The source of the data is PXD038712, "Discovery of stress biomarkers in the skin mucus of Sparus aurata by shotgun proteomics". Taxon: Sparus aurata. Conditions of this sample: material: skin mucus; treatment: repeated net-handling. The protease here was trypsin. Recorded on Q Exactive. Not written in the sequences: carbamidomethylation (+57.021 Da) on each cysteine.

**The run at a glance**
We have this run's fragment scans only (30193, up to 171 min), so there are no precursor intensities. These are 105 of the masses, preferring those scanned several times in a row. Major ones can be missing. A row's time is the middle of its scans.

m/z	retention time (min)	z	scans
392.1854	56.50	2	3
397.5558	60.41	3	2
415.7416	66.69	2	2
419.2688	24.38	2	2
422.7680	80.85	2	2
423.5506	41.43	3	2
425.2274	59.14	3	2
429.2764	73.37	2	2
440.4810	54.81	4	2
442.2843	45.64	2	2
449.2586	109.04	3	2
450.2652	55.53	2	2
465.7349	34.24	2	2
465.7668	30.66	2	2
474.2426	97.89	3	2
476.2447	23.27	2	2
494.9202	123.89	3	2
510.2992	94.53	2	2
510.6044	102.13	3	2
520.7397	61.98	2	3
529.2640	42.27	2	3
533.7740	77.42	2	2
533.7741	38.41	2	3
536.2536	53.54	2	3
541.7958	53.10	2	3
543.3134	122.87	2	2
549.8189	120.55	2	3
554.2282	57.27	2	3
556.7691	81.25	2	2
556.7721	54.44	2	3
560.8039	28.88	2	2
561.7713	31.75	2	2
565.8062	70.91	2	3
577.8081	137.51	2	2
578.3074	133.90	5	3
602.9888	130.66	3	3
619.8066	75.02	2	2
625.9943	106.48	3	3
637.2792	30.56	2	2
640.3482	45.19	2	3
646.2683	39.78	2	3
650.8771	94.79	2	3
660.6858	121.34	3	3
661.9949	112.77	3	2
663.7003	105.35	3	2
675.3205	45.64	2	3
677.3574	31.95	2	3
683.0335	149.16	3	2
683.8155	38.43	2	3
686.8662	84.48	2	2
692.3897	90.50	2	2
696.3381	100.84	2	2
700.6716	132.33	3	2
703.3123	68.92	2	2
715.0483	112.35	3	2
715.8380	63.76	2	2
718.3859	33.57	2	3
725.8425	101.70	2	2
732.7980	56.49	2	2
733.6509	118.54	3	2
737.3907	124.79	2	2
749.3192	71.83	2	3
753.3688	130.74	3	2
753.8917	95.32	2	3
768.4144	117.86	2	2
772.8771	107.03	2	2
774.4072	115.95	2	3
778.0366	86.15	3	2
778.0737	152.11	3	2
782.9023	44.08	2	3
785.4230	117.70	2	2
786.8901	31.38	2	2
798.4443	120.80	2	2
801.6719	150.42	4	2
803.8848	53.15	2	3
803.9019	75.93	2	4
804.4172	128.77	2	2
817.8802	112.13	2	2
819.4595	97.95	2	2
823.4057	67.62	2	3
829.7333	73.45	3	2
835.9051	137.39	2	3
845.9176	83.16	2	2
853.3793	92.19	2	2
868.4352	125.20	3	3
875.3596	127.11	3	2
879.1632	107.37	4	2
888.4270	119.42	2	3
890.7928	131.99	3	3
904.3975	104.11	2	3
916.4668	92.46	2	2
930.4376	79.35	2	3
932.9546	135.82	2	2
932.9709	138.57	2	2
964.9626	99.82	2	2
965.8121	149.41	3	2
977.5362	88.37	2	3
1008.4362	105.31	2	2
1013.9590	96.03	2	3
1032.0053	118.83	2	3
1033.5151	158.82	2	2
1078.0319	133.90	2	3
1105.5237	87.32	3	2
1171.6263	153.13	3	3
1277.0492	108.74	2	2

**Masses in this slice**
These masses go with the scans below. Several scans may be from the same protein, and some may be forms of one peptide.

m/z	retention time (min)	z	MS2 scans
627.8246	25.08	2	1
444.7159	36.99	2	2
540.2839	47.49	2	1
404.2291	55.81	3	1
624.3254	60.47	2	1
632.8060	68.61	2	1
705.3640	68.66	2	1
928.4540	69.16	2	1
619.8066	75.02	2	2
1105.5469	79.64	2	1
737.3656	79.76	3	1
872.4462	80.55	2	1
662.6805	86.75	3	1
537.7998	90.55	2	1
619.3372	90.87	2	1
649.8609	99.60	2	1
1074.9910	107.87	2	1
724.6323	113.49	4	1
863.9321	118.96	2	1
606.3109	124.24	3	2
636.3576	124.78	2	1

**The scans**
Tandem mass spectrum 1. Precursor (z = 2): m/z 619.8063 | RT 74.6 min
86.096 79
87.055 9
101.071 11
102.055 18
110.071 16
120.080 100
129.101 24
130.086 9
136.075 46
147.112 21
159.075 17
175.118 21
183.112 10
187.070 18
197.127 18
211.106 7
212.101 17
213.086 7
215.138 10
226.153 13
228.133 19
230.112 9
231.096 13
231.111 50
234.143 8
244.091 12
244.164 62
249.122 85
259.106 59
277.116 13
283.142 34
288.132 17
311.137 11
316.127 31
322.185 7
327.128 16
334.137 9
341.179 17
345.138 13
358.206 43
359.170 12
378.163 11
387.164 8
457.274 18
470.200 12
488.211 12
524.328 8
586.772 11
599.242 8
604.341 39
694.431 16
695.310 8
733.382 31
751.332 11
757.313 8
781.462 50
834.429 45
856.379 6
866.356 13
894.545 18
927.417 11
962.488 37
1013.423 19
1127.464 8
Leading candidate: EFGATEFVNPK (0.99)
Protein: Alcohol dehydrogenase class-3 (P79896)
Interpreted peaks: 87.06 immonium N; 102.06 a1; 120.08 immonium F; 129.10 y1-H2O; 130.09 y1-NH3; 147.11 y1; 212.10 int(NP); 213.09 int(TE-H2O); 226.15 y2-H2O; 230.11 int(GAT); 231.10 int(TE); 244.16 y2; 249.12 a2; 259.11 b2-H2O; 277.12 b2; 316.13 b3-H2O; 334.14 b3; 341.18 y3-NH3; 358.21 y3; 378.16 int(TEF); 387.16 b4-H2O; 457.27 y4; 488.21 b5-H2O; 604.34 y5; 733.38 y6; 834.43 y7; 962.49 y9
Looks chimeric with: DAGTISGLHVLR (2+, m/z 619.85): 175.12 y1; 187.07 b2; 244.09 b3; 345.14 b4; 524.33 y4; 694.43 y6; 781.46 y7; 894.55 y8

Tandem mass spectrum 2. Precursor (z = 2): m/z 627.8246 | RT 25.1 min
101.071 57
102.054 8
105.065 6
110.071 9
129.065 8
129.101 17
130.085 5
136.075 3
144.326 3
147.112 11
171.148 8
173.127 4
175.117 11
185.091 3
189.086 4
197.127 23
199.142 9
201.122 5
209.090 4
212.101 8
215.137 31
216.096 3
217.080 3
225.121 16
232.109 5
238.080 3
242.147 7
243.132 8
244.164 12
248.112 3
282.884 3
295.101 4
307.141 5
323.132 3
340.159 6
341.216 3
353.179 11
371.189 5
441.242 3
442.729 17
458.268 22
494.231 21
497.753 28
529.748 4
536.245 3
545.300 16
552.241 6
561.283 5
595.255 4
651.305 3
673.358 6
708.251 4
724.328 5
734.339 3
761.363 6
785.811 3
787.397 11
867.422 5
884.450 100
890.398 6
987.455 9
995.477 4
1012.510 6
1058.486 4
Leading candidate: EIQPNQSPSVR (0.99)
Protein: Interleukin 16 (IL16, A0A671TQB0)
Interpreted peaks: 101.07 immonium Q; 102.05 a1; 175.12 y1; 185.09 int(SP); 212.10 int(PN); 215.14 a2; 216.10 int(QS); 225.12 b2-H2O; 242.15 int(IQ); 243.13 b2; 340.16 int(QPN); 353.18 b3-H2O; 371.19 b3; 441.24 y4-NH3; 442.73 y8²⁺; 458.27 y4; 497.75 y9-H2O²⁺; 545.30 y5; 673.36 y6; 787.40 y7; 867.42 y8-NH3; 884.45 y8; 995.48 y9-NH3; 1012.51 y9
Looks chimeric with: VVAPEAEPESTK (2+, m/z 628.82): 147.11 y1; 199.14 b2; 561.28 y5; 761.36 y7; 890.40 y8; 987.46 y9; 1058.49 y10

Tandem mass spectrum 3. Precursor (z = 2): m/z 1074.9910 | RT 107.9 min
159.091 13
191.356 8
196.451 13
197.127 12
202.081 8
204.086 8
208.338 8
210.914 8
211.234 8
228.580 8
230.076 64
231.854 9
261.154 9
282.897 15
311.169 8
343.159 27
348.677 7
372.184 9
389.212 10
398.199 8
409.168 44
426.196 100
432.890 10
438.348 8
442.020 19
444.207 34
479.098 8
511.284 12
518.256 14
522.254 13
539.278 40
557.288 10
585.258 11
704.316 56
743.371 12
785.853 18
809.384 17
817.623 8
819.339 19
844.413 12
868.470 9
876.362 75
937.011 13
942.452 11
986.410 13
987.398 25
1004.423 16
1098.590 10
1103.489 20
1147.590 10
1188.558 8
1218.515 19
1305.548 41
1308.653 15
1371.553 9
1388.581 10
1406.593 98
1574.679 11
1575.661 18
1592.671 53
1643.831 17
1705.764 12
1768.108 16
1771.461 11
Leading candidate: DNLTLWTSDVQGDGEEQNK (0.99)
Protein: 14-3-3 protein epsilon (LOC115593449, A0A671W001)
Interpreted peaks: 159.09 immonium W; 202.08 a2; 230.08 b2; 261.15 y2; 343.16 b3; 372.18 y3-NH3; 389.21 y3; 426.20 b4-H2O; 444.21 b4; 518.26 y4; 539.28 b5-H2O; 557.29 b5; 704.32 y6; 743.37 b6; 819.34 y7; 844.41 b7; 876.36 y8; 986.41 y9-H2O; 987.40 y9-NH3; 1004.42 y9; 1103.49 y10; 1218.52 y11; 1305.55 y12; 1388.58 y13-H2O; 1406.59 y13; 1592.67 y14; 1705.76 y15

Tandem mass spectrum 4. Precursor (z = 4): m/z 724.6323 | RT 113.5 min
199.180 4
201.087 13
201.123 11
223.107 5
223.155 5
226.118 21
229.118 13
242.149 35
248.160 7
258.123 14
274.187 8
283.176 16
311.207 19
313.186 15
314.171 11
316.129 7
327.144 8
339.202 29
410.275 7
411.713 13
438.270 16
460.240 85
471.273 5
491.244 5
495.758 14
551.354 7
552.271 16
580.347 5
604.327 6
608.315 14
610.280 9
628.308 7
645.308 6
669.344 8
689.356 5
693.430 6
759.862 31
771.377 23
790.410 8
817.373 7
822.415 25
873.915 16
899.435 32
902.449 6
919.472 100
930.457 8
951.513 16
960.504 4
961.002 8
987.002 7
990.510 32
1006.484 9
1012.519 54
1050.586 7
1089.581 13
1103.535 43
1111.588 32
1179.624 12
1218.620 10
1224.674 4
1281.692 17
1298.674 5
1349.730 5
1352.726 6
Leading candidate: AAVAWEPGKPLSIEEVEVAPPNAHEVR (0.90)
Protein: Alcohol dehydrogenase class-3 (P79896)
Interpreted peaks: 242.15 b3; 274.19 y2; 283.18 int(PGK); 313.19 b4; 411.71 y7²⁺; 460.24 y8²⁺; 495.76 y9²⁺; 580.35 int(PGKPLS); 604.33 b12²⁺; 628.31 b6; 669.34 int(PLSIEE); 822.42 y7; 902.45 y8-NH3; 919.47 y8; 990.51 y9; 1089.58 y10; 1218.62 y11

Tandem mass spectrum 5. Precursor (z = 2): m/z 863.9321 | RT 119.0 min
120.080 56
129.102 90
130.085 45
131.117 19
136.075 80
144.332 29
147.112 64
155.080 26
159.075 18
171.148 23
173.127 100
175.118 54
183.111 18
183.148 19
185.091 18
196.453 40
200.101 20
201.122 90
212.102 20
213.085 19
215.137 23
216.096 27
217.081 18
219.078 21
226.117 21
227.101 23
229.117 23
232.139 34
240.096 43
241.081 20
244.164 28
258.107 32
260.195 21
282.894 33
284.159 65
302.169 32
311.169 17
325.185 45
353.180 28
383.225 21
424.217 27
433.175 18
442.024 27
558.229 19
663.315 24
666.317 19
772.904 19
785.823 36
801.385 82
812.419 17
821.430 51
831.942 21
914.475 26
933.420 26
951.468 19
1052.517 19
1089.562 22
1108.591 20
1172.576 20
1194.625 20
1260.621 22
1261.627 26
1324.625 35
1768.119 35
Leading candidate: [Gln->pyro-Glu]-QAAVANQFIPMNTNPK (0.99)
Protein: Alpha-adducin (ADD1, A0A671VZS0)
Interpreted peaks: 120.08 immonium F; 129.10 y1-H2O; 130.09 y1-NH3; 147.11 y1; 155.08 a2; 226.12 a3; 244.16 y2; 325.19 a4; 353.18 b4; 424.22 b5; 558.23 int(PMNTN); 666.32 b7; 801.39 y7; 914.48 y8; 1172.58 y10-NH3

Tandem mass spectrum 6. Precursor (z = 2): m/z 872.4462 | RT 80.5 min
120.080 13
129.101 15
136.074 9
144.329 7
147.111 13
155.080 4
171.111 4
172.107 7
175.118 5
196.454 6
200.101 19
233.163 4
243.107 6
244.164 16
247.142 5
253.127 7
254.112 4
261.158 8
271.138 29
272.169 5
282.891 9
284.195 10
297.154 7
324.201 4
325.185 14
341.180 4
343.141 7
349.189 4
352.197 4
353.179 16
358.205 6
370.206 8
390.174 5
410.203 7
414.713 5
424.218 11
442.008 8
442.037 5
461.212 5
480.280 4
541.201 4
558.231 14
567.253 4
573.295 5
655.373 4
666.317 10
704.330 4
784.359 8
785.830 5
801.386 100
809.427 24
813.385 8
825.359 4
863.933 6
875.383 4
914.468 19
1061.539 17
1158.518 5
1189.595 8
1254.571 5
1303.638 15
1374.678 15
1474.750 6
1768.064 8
Relative to scan 5, this peptide measures about 17.03 Da heavier. Shared peaks include that scan's y1, y2, y7 and y8. Moved by the same mass: scan 5's b4 to 370.21.
Leading candidate: QAAVANQFIPMNTNPK (0.99)
Protein: Alpha-adducin (ADD1, A0A671VZS0)
Interpreted peaks: 120.08 immonium F; 129.10 y1-H2O; 147.11 y1; 171.11 int(AV); 172.11 a2; 200.10 b2; 233.16 int(FI-CO); 243.11 int(NQ); 244.16 y2; 253.13 b3-H2O; 254.11 b3-NH3; 261.16 int(FI); 271.14 b3; 341.18 y3-NH3; 343.14 int(PMN); 352.20 b4-H2O; 353.18 b4-NH3; 358.21 y3; 370.21 b4; 390.17 int(NQF); 424.22 b5-NH3; 461.21 int(ANQF); 558.23 int(PMNTN); 573.30 y5; 666.32 b7-NH3; 704.33 y6; 784.36 y7-NH3; 801.39 y7; 813.39 b8-NH3; 863.93 precursor-NH3²⁺; 914.47 y8; 1061.54 y9; 1189.60 y10; 1303.64 y11; 1374.68 y12

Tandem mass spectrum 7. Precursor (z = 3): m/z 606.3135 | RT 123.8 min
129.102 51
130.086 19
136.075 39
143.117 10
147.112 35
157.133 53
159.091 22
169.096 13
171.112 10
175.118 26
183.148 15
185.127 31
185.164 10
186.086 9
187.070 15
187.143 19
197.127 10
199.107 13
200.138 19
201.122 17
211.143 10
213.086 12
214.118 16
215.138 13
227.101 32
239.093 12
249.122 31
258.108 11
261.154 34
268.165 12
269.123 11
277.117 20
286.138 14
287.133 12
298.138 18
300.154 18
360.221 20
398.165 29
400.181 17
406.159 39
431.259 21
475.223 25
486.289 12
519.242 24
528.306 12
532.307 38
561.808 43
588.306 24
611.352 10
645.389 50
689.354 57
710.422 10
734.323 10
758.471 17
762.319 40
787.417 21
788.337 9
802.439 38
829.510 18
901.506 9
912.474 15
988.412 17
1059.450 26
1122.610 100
Leading candidate: KWDTCAPEAILTAVGGK (0.99)
Protein: 3'(2'),5'-bisphosphate nucleotidase 1 (BPNT1, A0A671XM87)
Interpreted peaks: 129.10 y1-H2O; 130.09 y1-NH3; 147.11 y1; 159.09 immonium W; 214.12 int(VGG); 261.15 y3; 298.14 int(APE); 360.22 y4; 431.26 y5; 528.31 y11²⁺; 532.31 y6; 645.39 y7; 734.32 a6; 758.47 y8; 762.32 b6; 829.51 y9; 988.41 b8; 1059.45 b9

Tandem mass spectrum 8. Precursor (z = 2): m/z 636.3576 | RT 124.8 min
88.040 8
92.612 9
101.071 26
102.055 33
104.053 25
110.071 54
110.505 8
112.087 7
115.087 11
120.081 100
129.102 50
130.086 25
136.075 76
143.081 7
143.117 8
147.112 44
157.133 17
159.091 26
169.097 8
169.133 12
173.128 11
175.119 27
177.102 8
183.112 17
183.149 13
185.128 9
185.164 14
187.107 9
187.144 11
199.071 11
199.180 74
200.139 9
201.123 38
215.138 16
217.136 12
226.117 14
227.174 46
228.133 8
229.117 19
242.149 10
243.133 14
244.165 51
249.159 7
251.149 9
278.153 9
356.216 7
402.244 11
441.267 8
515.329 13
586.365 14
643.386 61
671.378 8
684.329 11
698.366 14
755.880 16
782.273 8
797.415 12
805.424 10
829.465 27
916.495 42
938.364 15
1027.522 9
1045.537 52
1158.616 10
Leading candidate: ILESWGAILNR (0.99)
Protein: RAB GTPase activating protein 1 like (RABGAP1L, A0A671V3M4)
Interpreted peaks: 102.06 immonium E; 112.09 immonium R-NH3; 159.09 immonium W; 175.12 y1; 199.18 a2; 227.17 b2; 242.15 int(GAI); 356.22 b3; 402.24 y3; 515.33 y4; 586.37 y5; 643.39 y6; 829.47 y7; 916.50 y8; 1027.52 y9-H2O; 1045.54 y9; 1158.62 y10

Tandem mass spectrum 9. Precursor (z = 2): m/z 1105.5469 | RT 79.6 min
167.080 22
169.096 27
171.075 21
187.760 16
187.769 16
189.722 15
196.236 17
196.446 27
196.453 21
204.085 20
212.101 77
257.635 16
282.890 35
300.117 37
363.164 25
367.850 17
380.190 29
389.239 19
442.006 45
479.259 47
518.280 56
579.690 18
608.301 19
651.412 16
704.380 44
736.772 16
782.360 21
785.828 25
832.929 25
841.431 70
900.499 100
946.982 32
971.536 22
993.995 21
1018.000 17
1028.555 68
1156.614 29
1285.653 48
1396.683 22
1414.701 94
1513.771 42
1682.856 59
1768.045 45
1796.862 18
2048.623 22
Leading candidate: STEPNPAVEEQGAPVSVELEK (0.99)
Protein: Interleukin 16 (IL16, A0A671TQB0)
Interpreted peaks: 169.10 int(PA); 171.08 b2-H2O; 212.10 int(PN); 300.12 b3-H2O; 380.19 int(PNPA); 389.24 y3; 479.26 int(PNPAV); 518.28 y4; 608.30 int(PNPAVE); 704.38 y6; 841.43 y16²⁺; 900.50 y8; 946.98 y18²⁺; 971.54 y9; 1028.56 y10; 1156.61 y11; 1285.65 y12; 1396.68 y13-H2O; 1414.70 y13; 1513.77 y14

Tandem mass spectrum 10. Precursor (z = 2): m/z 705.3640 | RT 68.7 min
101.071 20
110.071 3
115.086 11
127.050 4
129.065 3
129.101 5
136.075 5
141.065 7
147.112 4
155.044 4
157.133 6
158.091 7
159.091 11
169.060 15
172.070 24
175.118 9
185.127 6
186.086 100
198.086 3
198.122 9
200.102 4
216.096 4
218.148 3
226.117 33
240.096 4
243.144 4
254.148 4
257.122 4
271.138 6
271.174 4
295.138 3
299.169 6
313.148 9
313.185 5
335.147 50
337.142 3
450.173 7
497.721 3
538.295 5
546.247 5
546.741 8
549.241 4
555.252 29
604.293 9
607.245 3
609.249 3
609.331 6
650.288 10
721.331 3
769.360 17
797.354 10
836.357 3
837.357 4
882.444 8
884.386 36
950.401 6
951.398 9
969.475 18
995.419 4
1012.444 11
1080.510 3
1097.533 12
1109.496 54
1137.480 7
Leading candidate: LAQQSICASLYR (0.99)
Protein: 3'(2'),5'-bisphosphate nucleotidase 1 (BPNT1, A0A671XM87)
Interpreted peaks: 101.07 immonium Q; 136.08 immonium Y; 157.13 a2; 158.09 y1-NH3; 175.12 y1; 185.13 b2; 313.19 b3; 538.30 y4; 604.29 y10-H2O²⁺; 609.33 y5; 769.36 y6; 882.44 y7; 969.48 y8; 1080.51 y9-NH3; 1097.53 y9
Looks chimeric with: ANIPQSFTVDCR (2+, m/z 704.34): 186.09 b2; 299.17 b3; 335.15 y2; 450.17 y3; 549.24 y4; 650.29 y5; 797.35 y6; 884.39 y7; 1012.44 y8; 1109.50 y9

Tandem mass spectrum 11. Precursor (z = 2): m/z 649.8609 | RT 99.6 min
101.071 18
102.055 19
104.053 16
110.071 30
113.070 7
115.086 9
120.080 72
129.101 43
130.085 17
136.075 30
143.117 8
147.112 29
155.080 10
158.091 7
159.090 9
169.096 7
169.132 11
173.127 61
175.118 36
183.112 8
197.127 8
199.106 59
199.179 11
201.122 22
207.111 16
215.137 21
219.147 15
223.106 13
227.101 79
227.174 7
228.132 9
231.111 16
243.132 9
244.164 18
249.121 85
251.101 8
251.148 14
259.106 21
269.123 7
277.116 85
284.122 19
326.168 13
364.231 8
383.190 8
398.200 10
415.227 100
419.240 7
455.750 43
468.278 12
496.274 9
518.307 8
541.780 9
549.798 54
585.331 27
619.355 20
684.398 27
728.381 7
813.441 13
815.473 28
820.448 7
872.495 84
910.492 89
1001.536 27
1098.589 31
Leading candidate: SLPEGPVTVMIR (0.99)
Protein: Interleukin 16 (IL16, A0A671TQB0)
Interpreted peaks: 102.06 immonium E; 104.05 immonium M; 158.09 y1-NH3; 173.13 a2; 175.12 y1; 183.11 b2-H2O; 201.12 b2; 284.12 int(PEG); 383.19 int(EGPV); 419.24 y3; 518.31 y4; 549.80 y10²⁺; 619.36 y5; 815.47 y7; 872.50 y8; 1001.54 y9; 1098.59 y10

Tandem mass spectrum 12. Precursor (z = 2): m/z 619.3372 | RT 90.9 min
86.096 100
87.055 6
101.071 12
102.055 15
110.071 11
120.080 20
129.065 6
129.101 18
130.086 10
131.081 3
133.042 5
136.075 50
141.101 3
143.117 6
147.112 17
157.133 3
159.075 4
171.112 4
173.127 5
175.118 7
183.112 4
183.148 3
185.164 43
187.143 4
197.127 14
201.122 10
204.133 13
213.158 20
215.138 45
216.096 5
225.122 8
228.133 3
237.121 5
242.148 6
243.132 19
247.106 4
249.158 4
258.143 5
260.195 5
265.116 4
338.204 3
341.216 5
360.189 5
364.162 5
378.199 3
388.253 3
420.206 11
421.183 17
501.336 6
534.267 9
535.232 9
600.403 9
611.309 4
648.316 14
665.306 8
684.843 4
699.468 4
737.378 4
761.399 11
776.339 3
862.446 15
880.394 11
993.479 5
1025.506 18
Leading candidate: VLYTLLDSEGK (0.99)
Protein: Receptor-interacting serine/threonine-protein kinase 3-like (LOC115586810, A0A671YB67)
Interpreted peaks: 86.10 immonium L/I; 102.06 immonium E; 129.10 y1-H2O; 130.09 y1-NH3; 136.08 immonium Y; 147.11 y1; 185.16 a2; 187.14 int(TL-CO); 197.13 int(TL-H2O); 204.13 y2; 213.16 b2; 215.14 int(TL); 237.12 int(YT-CO); 247.11 int(YT-H2O); 265.12 int(YT); 360.19 int(LYT-H2O); 378.20 int(LYT); 420.21 y4; 535.23 y5; 648.32 y6; 761.40 y7; 862.45 y8; 1025.51 y9
Looks chimeric with: ELLSQMIGCGK (2+, m/z 618.31): 243.13 b2; 364.16 y3; 421.18 y4; 534.27 y5; 665.31 y6; 880.39 y8; 993.48 y9

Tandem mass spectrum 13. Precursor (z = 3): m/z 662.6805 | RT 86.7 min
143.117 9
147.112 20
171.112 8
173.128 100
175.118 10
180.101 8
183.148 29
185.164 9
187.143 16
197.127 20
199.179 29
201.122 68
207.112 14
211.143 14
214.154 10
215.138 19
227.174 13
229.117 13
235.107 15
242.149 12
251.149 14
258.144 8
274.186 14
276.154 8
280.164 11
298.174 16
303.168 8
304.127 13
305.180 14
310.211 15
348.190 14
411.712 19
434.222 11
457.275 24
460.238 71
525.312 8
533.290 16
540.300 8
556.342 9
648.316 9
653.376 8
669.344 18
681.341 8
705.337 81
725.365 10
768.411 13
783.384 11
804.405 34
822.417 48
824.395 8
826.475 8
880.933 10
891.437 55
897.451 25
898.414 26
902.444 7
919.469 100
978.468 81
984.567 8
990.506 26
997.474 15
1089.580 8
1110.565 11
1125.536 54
Relative to scan 4, this peptide measures about 909.48 Da lighter. Recurring here: that scan's y2, y7, y7²⁺, y8, y8²⁺, y9 and y10.
Leading candidate: PLSIEEVEVAPPNAHEVR (0.99)
Protein: Alcohol dehydrogenase class-3 (P79896)
Interpreted peaks: 175.12 y1; 183.15 a2; 211.14 b2; 274.19 y2; 280.16 b3-H2O; 298.17 b3; 411.71 y7²⁺; 460.24 y8²⁺; 540.30 b5; 669.34 b6; 725.37 y6; 768.41 b7; 804.41 y7-H2O; 822.42 y7; 897.45 b8; 902.44 y8-NH3; 919.47 y8; 990.51 y9; 1089.58 y10

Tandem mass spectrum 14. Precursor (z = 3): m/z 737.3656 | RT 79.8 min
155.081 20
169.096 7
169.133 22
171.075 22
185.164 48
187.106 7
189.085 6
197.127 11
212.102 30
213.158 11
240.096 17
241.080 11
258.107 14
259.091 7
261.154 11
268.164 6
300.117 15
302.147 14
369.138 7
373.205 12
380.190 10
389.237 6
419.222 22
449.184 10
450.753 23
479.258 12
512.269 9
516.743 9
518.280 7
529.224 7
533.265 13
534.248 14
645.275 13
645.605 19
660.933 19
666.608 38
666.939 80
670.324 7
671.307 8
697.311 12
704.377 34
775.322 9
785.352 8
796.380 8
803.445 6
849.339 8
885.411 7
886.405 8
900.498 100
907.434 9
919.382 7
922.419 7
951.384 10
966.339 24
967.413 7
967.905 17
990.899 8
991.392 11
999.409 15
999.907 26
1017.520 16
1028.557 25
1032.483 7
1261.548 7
The same neutral mass as scan 9, at another charge and at about the same time. Recurring here: scan 9's y3, y4, y6, y8 and y10.
Leading candidate: STEPNPAVEEQGAPVSVELEK (0.99)
Protein: Interleukin 16 (IL16, A0A671TQB0)
Interpreted peaks: 171.08 b2-H2O; 189.09 b2; 268.16 int(PAV); 300.12 b3-H2O; 380.19 int(PNPA); 389.24 y3; 450.75 y8²⁺; 479.26 int(PNPAV); 512.27 int(PVSVE); 518.28 y4; 529.22 b5; 697.31 b7; 704.38 y6; 796.38 b8; 803.45 y7; 900.50 y8; 1028.56 y10

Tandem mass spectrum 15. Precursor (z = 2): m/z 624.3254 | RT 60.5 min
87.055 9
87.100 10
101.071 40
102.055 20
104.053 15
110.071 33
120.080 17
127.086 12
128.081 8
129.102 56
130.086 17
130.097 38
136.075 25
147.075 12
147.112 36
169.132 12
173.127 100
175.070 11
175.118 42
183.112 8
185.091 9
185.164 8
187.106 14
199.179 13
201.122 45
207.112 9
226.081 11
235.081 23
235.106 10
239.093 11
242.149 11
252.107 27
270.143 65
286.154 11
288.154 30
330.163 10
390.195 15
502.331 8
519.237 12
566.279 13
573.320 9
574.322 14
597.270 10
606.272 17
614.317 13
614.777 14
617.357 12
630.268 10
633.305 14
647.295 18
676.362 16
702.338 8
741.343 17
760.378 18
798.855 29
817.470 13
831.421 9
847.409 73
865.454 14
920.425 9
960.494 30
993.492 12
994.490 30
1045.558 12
Leading candidate: SSLLSLQENEK (0.99)
Protein: WASP actin nucleation promoting factor (WAS, A0A671WDW1)
Interpreted peaks: 87.06 immonium N; 101.07 immonium Q; 102.06 immonium E; 129.10 y1-H2O; 130.09 y1-NH3; 147.08 a2; 147.11 y1; 175.07 b2; 270.14 b3-H2O; 288.15 b3; 390.20 y3; 519.24 y4; 630.27 y5-NH3; 647.30 y5; 760.38 y6; 847.41 y7; 960.49 y8

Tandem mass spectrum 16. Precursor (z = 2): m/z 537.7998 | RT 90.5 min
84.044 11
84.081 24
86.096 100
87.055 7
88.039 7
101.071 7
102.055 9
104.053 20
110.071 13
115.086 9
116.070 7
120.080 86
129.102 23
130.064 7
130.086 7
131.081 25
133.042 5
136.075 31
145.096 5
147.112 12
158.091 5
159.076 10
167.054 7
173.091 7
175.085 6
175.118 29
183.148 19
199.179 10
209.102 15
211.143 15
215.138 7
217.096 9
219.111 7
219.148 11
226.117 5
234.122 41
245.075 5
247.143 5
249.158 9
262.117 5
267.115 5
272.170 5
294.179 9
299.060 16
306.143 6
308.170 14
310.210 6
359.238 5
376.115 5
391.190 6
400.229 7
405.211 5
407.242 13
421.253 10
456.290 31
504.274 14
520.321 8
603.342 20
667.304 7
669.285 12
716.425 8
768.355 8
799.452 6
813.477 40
Leading candidate: NFPLVISER (0.99)
Protein: G protein-coupled receptor kinase (GRK3, A0A671XWZ7)
Interpreted peaks: 84.04 immonium E-H2O; 86.10 immonium L/I; 87.06 a1; 102.06 immonium E; 120.08 immonium F; 158.09 y1-NH3; 175.12 y1; 183.15 int(PL-CO); 211.14 int(PL); 234.12 a2; 262.12 b2; 310.21 int(PLV); 391.19 y3; 407.24 y7²⁺; 504.27 y4; 603.34 y5; 716.43 y6; 813.48 y7

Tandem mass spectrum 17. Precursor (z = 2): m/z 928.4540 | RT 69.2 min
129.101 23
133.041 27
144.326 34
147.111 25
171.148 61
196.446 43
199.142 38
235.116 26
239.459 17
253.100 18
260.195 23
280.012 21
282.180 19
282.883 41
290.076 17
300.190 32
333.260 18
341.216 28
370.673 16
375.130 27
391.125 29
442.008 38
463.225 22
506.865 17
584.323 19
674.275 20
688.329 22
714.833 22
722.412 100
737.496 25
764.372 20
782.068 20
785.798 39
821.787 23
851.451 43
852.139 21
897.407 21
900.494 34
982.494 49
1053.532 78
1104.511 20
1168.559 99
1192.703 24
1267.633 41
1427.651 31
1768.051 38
Leading candidate: VVTECVDAMEPHEVIK (0.99)
Protein: 3'(2'),5'-bisphosphate nucleotidase 1 (BPNT1, A0A671XM87)
Interpreted peaks: 129.10 y1-H2O; 133.04 immonium C(cam); 147.11 y1; 171.15 a2; 199.14 b2; 235.12 int(PH); 260.20 y2; 282.18 b3-H2O; 290.08 int(EC); 300.19 b3; 375.13 int(CVD); 391.13 int(TEC); 463.23 int(PHEV); 688.33 b6; 722.41 y6; 851.45 y7; 982.49 y8; 1053.53 y9; 1168.56 y10; 1267.63 y11; 1427.65 y12

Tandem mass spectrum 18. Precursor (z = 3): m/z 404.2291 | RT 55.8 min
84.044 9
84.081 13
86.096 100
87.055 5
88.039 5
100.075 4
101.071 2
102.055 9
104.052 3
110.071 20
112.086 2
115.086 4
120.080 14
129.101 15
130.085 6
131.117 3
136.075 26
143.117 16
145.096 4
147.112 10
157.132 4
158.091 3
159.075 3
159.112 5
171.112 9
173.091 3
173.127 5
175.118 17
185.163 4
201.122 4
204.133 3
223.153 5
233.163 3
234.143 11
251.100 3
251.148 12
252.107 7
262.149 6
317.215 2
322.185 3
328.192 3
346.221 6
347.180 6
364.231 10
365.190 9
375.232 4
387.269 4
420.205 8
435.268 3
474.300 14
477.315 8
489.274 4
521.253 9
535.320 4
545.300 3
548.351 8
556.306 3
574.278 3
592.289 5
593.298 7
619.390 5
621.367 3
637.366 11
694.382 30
Leading candidate: HLILAAATGESK (0.90)
Protein: 14-3-3 protein epsilon (LOC115593449, A0A671W001)
Interpreted peaks: 84.04 immonium E-H2O; 84.08 immonium K-NH3; 86.10 immonium L/I; 102.06 immonium E; 110.07 immonium H; 129.10 y1-H2O; 130.09 y1-NH3; 147.11 y1; 159.08 int(TG); 173.09 y3-H2O²⁺; 223.15 a2; 234.14 y2; 251.15 b2; 346.22 b3-H2O; 364.23 b3; 420.21 y4; 477.32 b4; 489.27 b10²⁺; 521.25 y5; 548.35 b5; 574.28 y6-H2O; 592.29 y6; 619.39 b6

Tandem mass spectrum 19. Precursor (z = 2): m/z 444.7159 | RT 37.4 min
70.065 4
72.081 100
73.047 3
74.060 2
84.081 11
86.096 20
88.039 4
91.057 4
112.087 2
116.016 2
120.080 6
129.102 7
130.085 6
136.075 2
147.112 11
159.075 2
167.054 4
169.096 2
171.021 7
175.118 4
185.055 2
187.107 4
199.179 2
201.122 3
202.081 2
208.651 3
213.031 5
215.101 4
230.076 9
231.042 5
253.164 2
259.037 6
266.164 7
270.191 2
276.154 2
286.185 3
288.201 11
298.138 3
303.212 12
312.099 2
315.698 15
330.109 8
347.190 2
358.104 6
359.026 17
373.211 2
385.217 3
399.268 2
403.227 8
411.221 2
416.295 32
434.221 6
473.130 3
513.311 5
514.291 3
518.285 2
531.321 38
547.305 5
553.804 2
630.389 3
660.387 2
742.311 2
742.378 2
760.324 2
Leading candidate: not identified

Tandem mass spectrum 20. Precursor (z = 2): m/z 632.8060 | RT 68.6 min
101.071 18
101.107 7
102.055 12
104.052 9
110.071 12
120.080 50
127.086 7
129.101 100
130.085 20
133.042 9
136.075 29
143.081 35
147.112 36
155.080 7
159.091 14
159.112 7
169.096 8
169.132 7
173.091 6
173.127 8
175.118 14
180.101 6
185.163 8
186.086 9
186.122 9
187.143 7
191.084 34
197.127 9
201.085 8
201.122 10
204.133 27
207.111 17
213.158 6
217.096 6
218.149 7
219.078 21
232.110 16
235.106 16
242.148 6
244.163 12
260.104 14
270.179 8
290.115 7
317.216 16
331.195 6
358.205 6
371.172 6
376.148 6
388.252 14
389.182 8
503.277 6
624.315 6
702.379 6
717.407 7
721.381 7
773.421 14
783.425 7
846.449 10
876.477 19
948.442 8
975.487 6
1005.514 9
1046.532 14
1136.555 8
Leading candidate: SMAEETLDAAVK (0.99)
Protein: Glycerol-3-phosphate dehydrogenase, mitochondrial (GPD2, A0A671YHU7)
Interpreted peaks: 101.11 immonium K; 102.06 immonium E; 104.05 immonium M; 129.10 y1-H2O; 130.09 y1-NH3; 147.11 y1; 191.08 a2; 219.08 b2; 242.15 int(AAV); 290.12 b3; 317.22 y3; 388.25 y4; 503.28 y5; 717.41 y7; 846.45 y8; 975.49 y9; 1046.53 y10
Looks chimeric with: KMEPDYLALGK (2+, m/z 632.83): 204.13 y2; 389.18 b3; 876.48 y8; 948.44 b8; 1005.51 y9; 1136.56 y10

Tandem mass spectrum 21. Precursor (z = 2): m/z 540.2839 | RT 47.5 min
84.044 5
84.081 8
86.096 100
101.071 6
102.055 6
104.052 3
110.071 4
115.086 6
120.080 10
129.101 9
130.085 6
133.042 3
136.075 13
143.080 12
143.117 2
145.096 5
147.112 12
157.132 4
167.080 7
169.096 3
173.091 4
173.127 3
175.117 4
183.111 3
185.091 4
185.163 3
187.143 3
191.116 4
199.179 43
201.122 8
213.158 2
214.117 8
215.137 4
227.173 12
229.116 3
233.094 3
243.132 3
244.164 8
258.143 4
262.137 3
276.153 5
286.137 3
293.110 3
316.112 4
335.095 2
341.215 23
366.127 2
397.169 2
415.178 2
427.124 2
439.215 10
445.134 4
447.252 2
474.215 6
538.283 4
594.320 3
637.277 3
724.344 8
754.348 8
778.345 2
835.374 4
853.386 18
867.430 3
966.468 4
Leading candidate: LLEGEVYEK (0.99)
Protein: Keratin 99 (LOC115581206, A0A671TU92) (or a close relative)
Interpreted peaks: 84.04 immonium E-H2O; 84.08 immonium K-NH3; 86.10 immonium L/I; 102.06 immonium E; 129.10 y1-H2O; 130.09 y1-NH3; 136.08 immonium Y; 147.11 y1; 199.18 a2; 201.12 int(EV-CO); 215.14 int(LE-CO); 227.17 b2; 229.12 int(EV); 243.13 int(LE); 258.14 y2-H2O; 276.15 y2; 286.14 int(GEV); 293.11 int(YE); 316.11 int(EGE); 415.18 int(EGEV); 439.22 y3; 538.28 y4; 724.34 y6; 835.37 y7-H2O; 853.39 y7; 966.47 y8
Looks chimeric with: AAALCFTQAK (2+, m/z 540.78): 143.08 b2; 214.12 b3; 447.25 y4; 594.32 y5; 754.35 y6; 867.43 y7

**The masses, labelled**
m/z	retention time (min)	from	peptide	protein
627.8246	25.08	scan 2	EIQPNQSPSVR	IL16
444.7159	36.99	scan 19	not assigned	-
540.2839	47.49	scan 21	LLEGEVYEK	Keratin 99 (A0A671TU92) (or a close relative)
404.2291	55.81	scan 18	HLILAAATGESK	14-3-3 protein epsilon (A0A671W001)
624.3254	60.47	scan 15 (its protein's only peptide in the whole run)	SSLLSLQENEK	WAS (rests on one peptide)
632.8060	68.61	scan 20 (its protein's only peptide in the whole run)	SMAEETLDAAVK	GPD2 (rests on one peptide)
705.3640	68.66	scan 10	LAQQSICASLYR	BPNT1
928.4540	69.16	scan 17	VVTECVDAMEPHEVIK	BPNT1
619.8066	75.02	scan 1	EFGATEFVNPK	Alcohol dehydrogenase class-3 (P79896)
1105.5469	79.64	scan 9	STEPNPAVEEQGAPVSVELEK	IL16
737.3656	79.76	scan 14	STEPNPAVEEQGAPVSVELEK	IL16
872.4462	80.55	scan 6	QAAVANQFIPMNTNPK	ADD1
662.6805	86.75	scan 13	PLSIEEVEVAPPNAHEVR	Alcohol dehydrogenase class-3 (P79896)
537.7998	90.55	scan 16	NFPLVISER	GRK3
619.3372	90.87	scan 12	VLYTLLDSEGK	Receptor-interacting serine/threonine-protein kinase 3-like (A0A671YB67)
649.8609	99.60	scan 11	SLPEGPVTVMIR	IL16
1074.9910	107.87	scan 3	DNLTLWTSDVQGDGEEQNK	14-3-3 protein epsilon (A0A671W001)
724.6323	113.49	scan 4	AAVAWEPGKPLSIEEVEVAPPNAHEVR	Alcohol dehydrogenase class-3 (P79896)
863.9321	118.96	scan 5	[Gln->pyro-Glu]-QAAVANQFIPMNTNPK	ADD1
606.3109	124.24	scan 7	KWDTCAPEAILTAVGGK	BPNT1
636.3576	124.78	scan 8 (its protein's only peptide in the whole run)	ILESWGAILNR	RABGAP1L (rests on one peptide)

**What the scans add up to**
- Scans 1, 4 and 13: 3 peptides of Alcohol dehydrogenase class-3 (P79896). These scans cover residues 12-38 and 236-246 of its 376 residues.
- Scans 2, 9, 11 and 14: 3 peptides of Interleukin 16 (IL16, A0A671TQB0). These scans cover residues 1112-1122, 1486-1506 and 1572-1583 of its 1590 residues.
- Scans 3 and 18: 2 peptides of 14-3-3 protein epsilon (LOC115593449, A0A671W001). These scans cover residues 108-119 and 227-245 of its 256 residues.
- Scans 7, 10 and 17: 3 peptides of 3'(2'),5'-bisphosphate nucleotidase 1 (BPNT1, A0A671XM87). These scans cover residues 53-64, 230-245 and 273-289 of its 337 residues.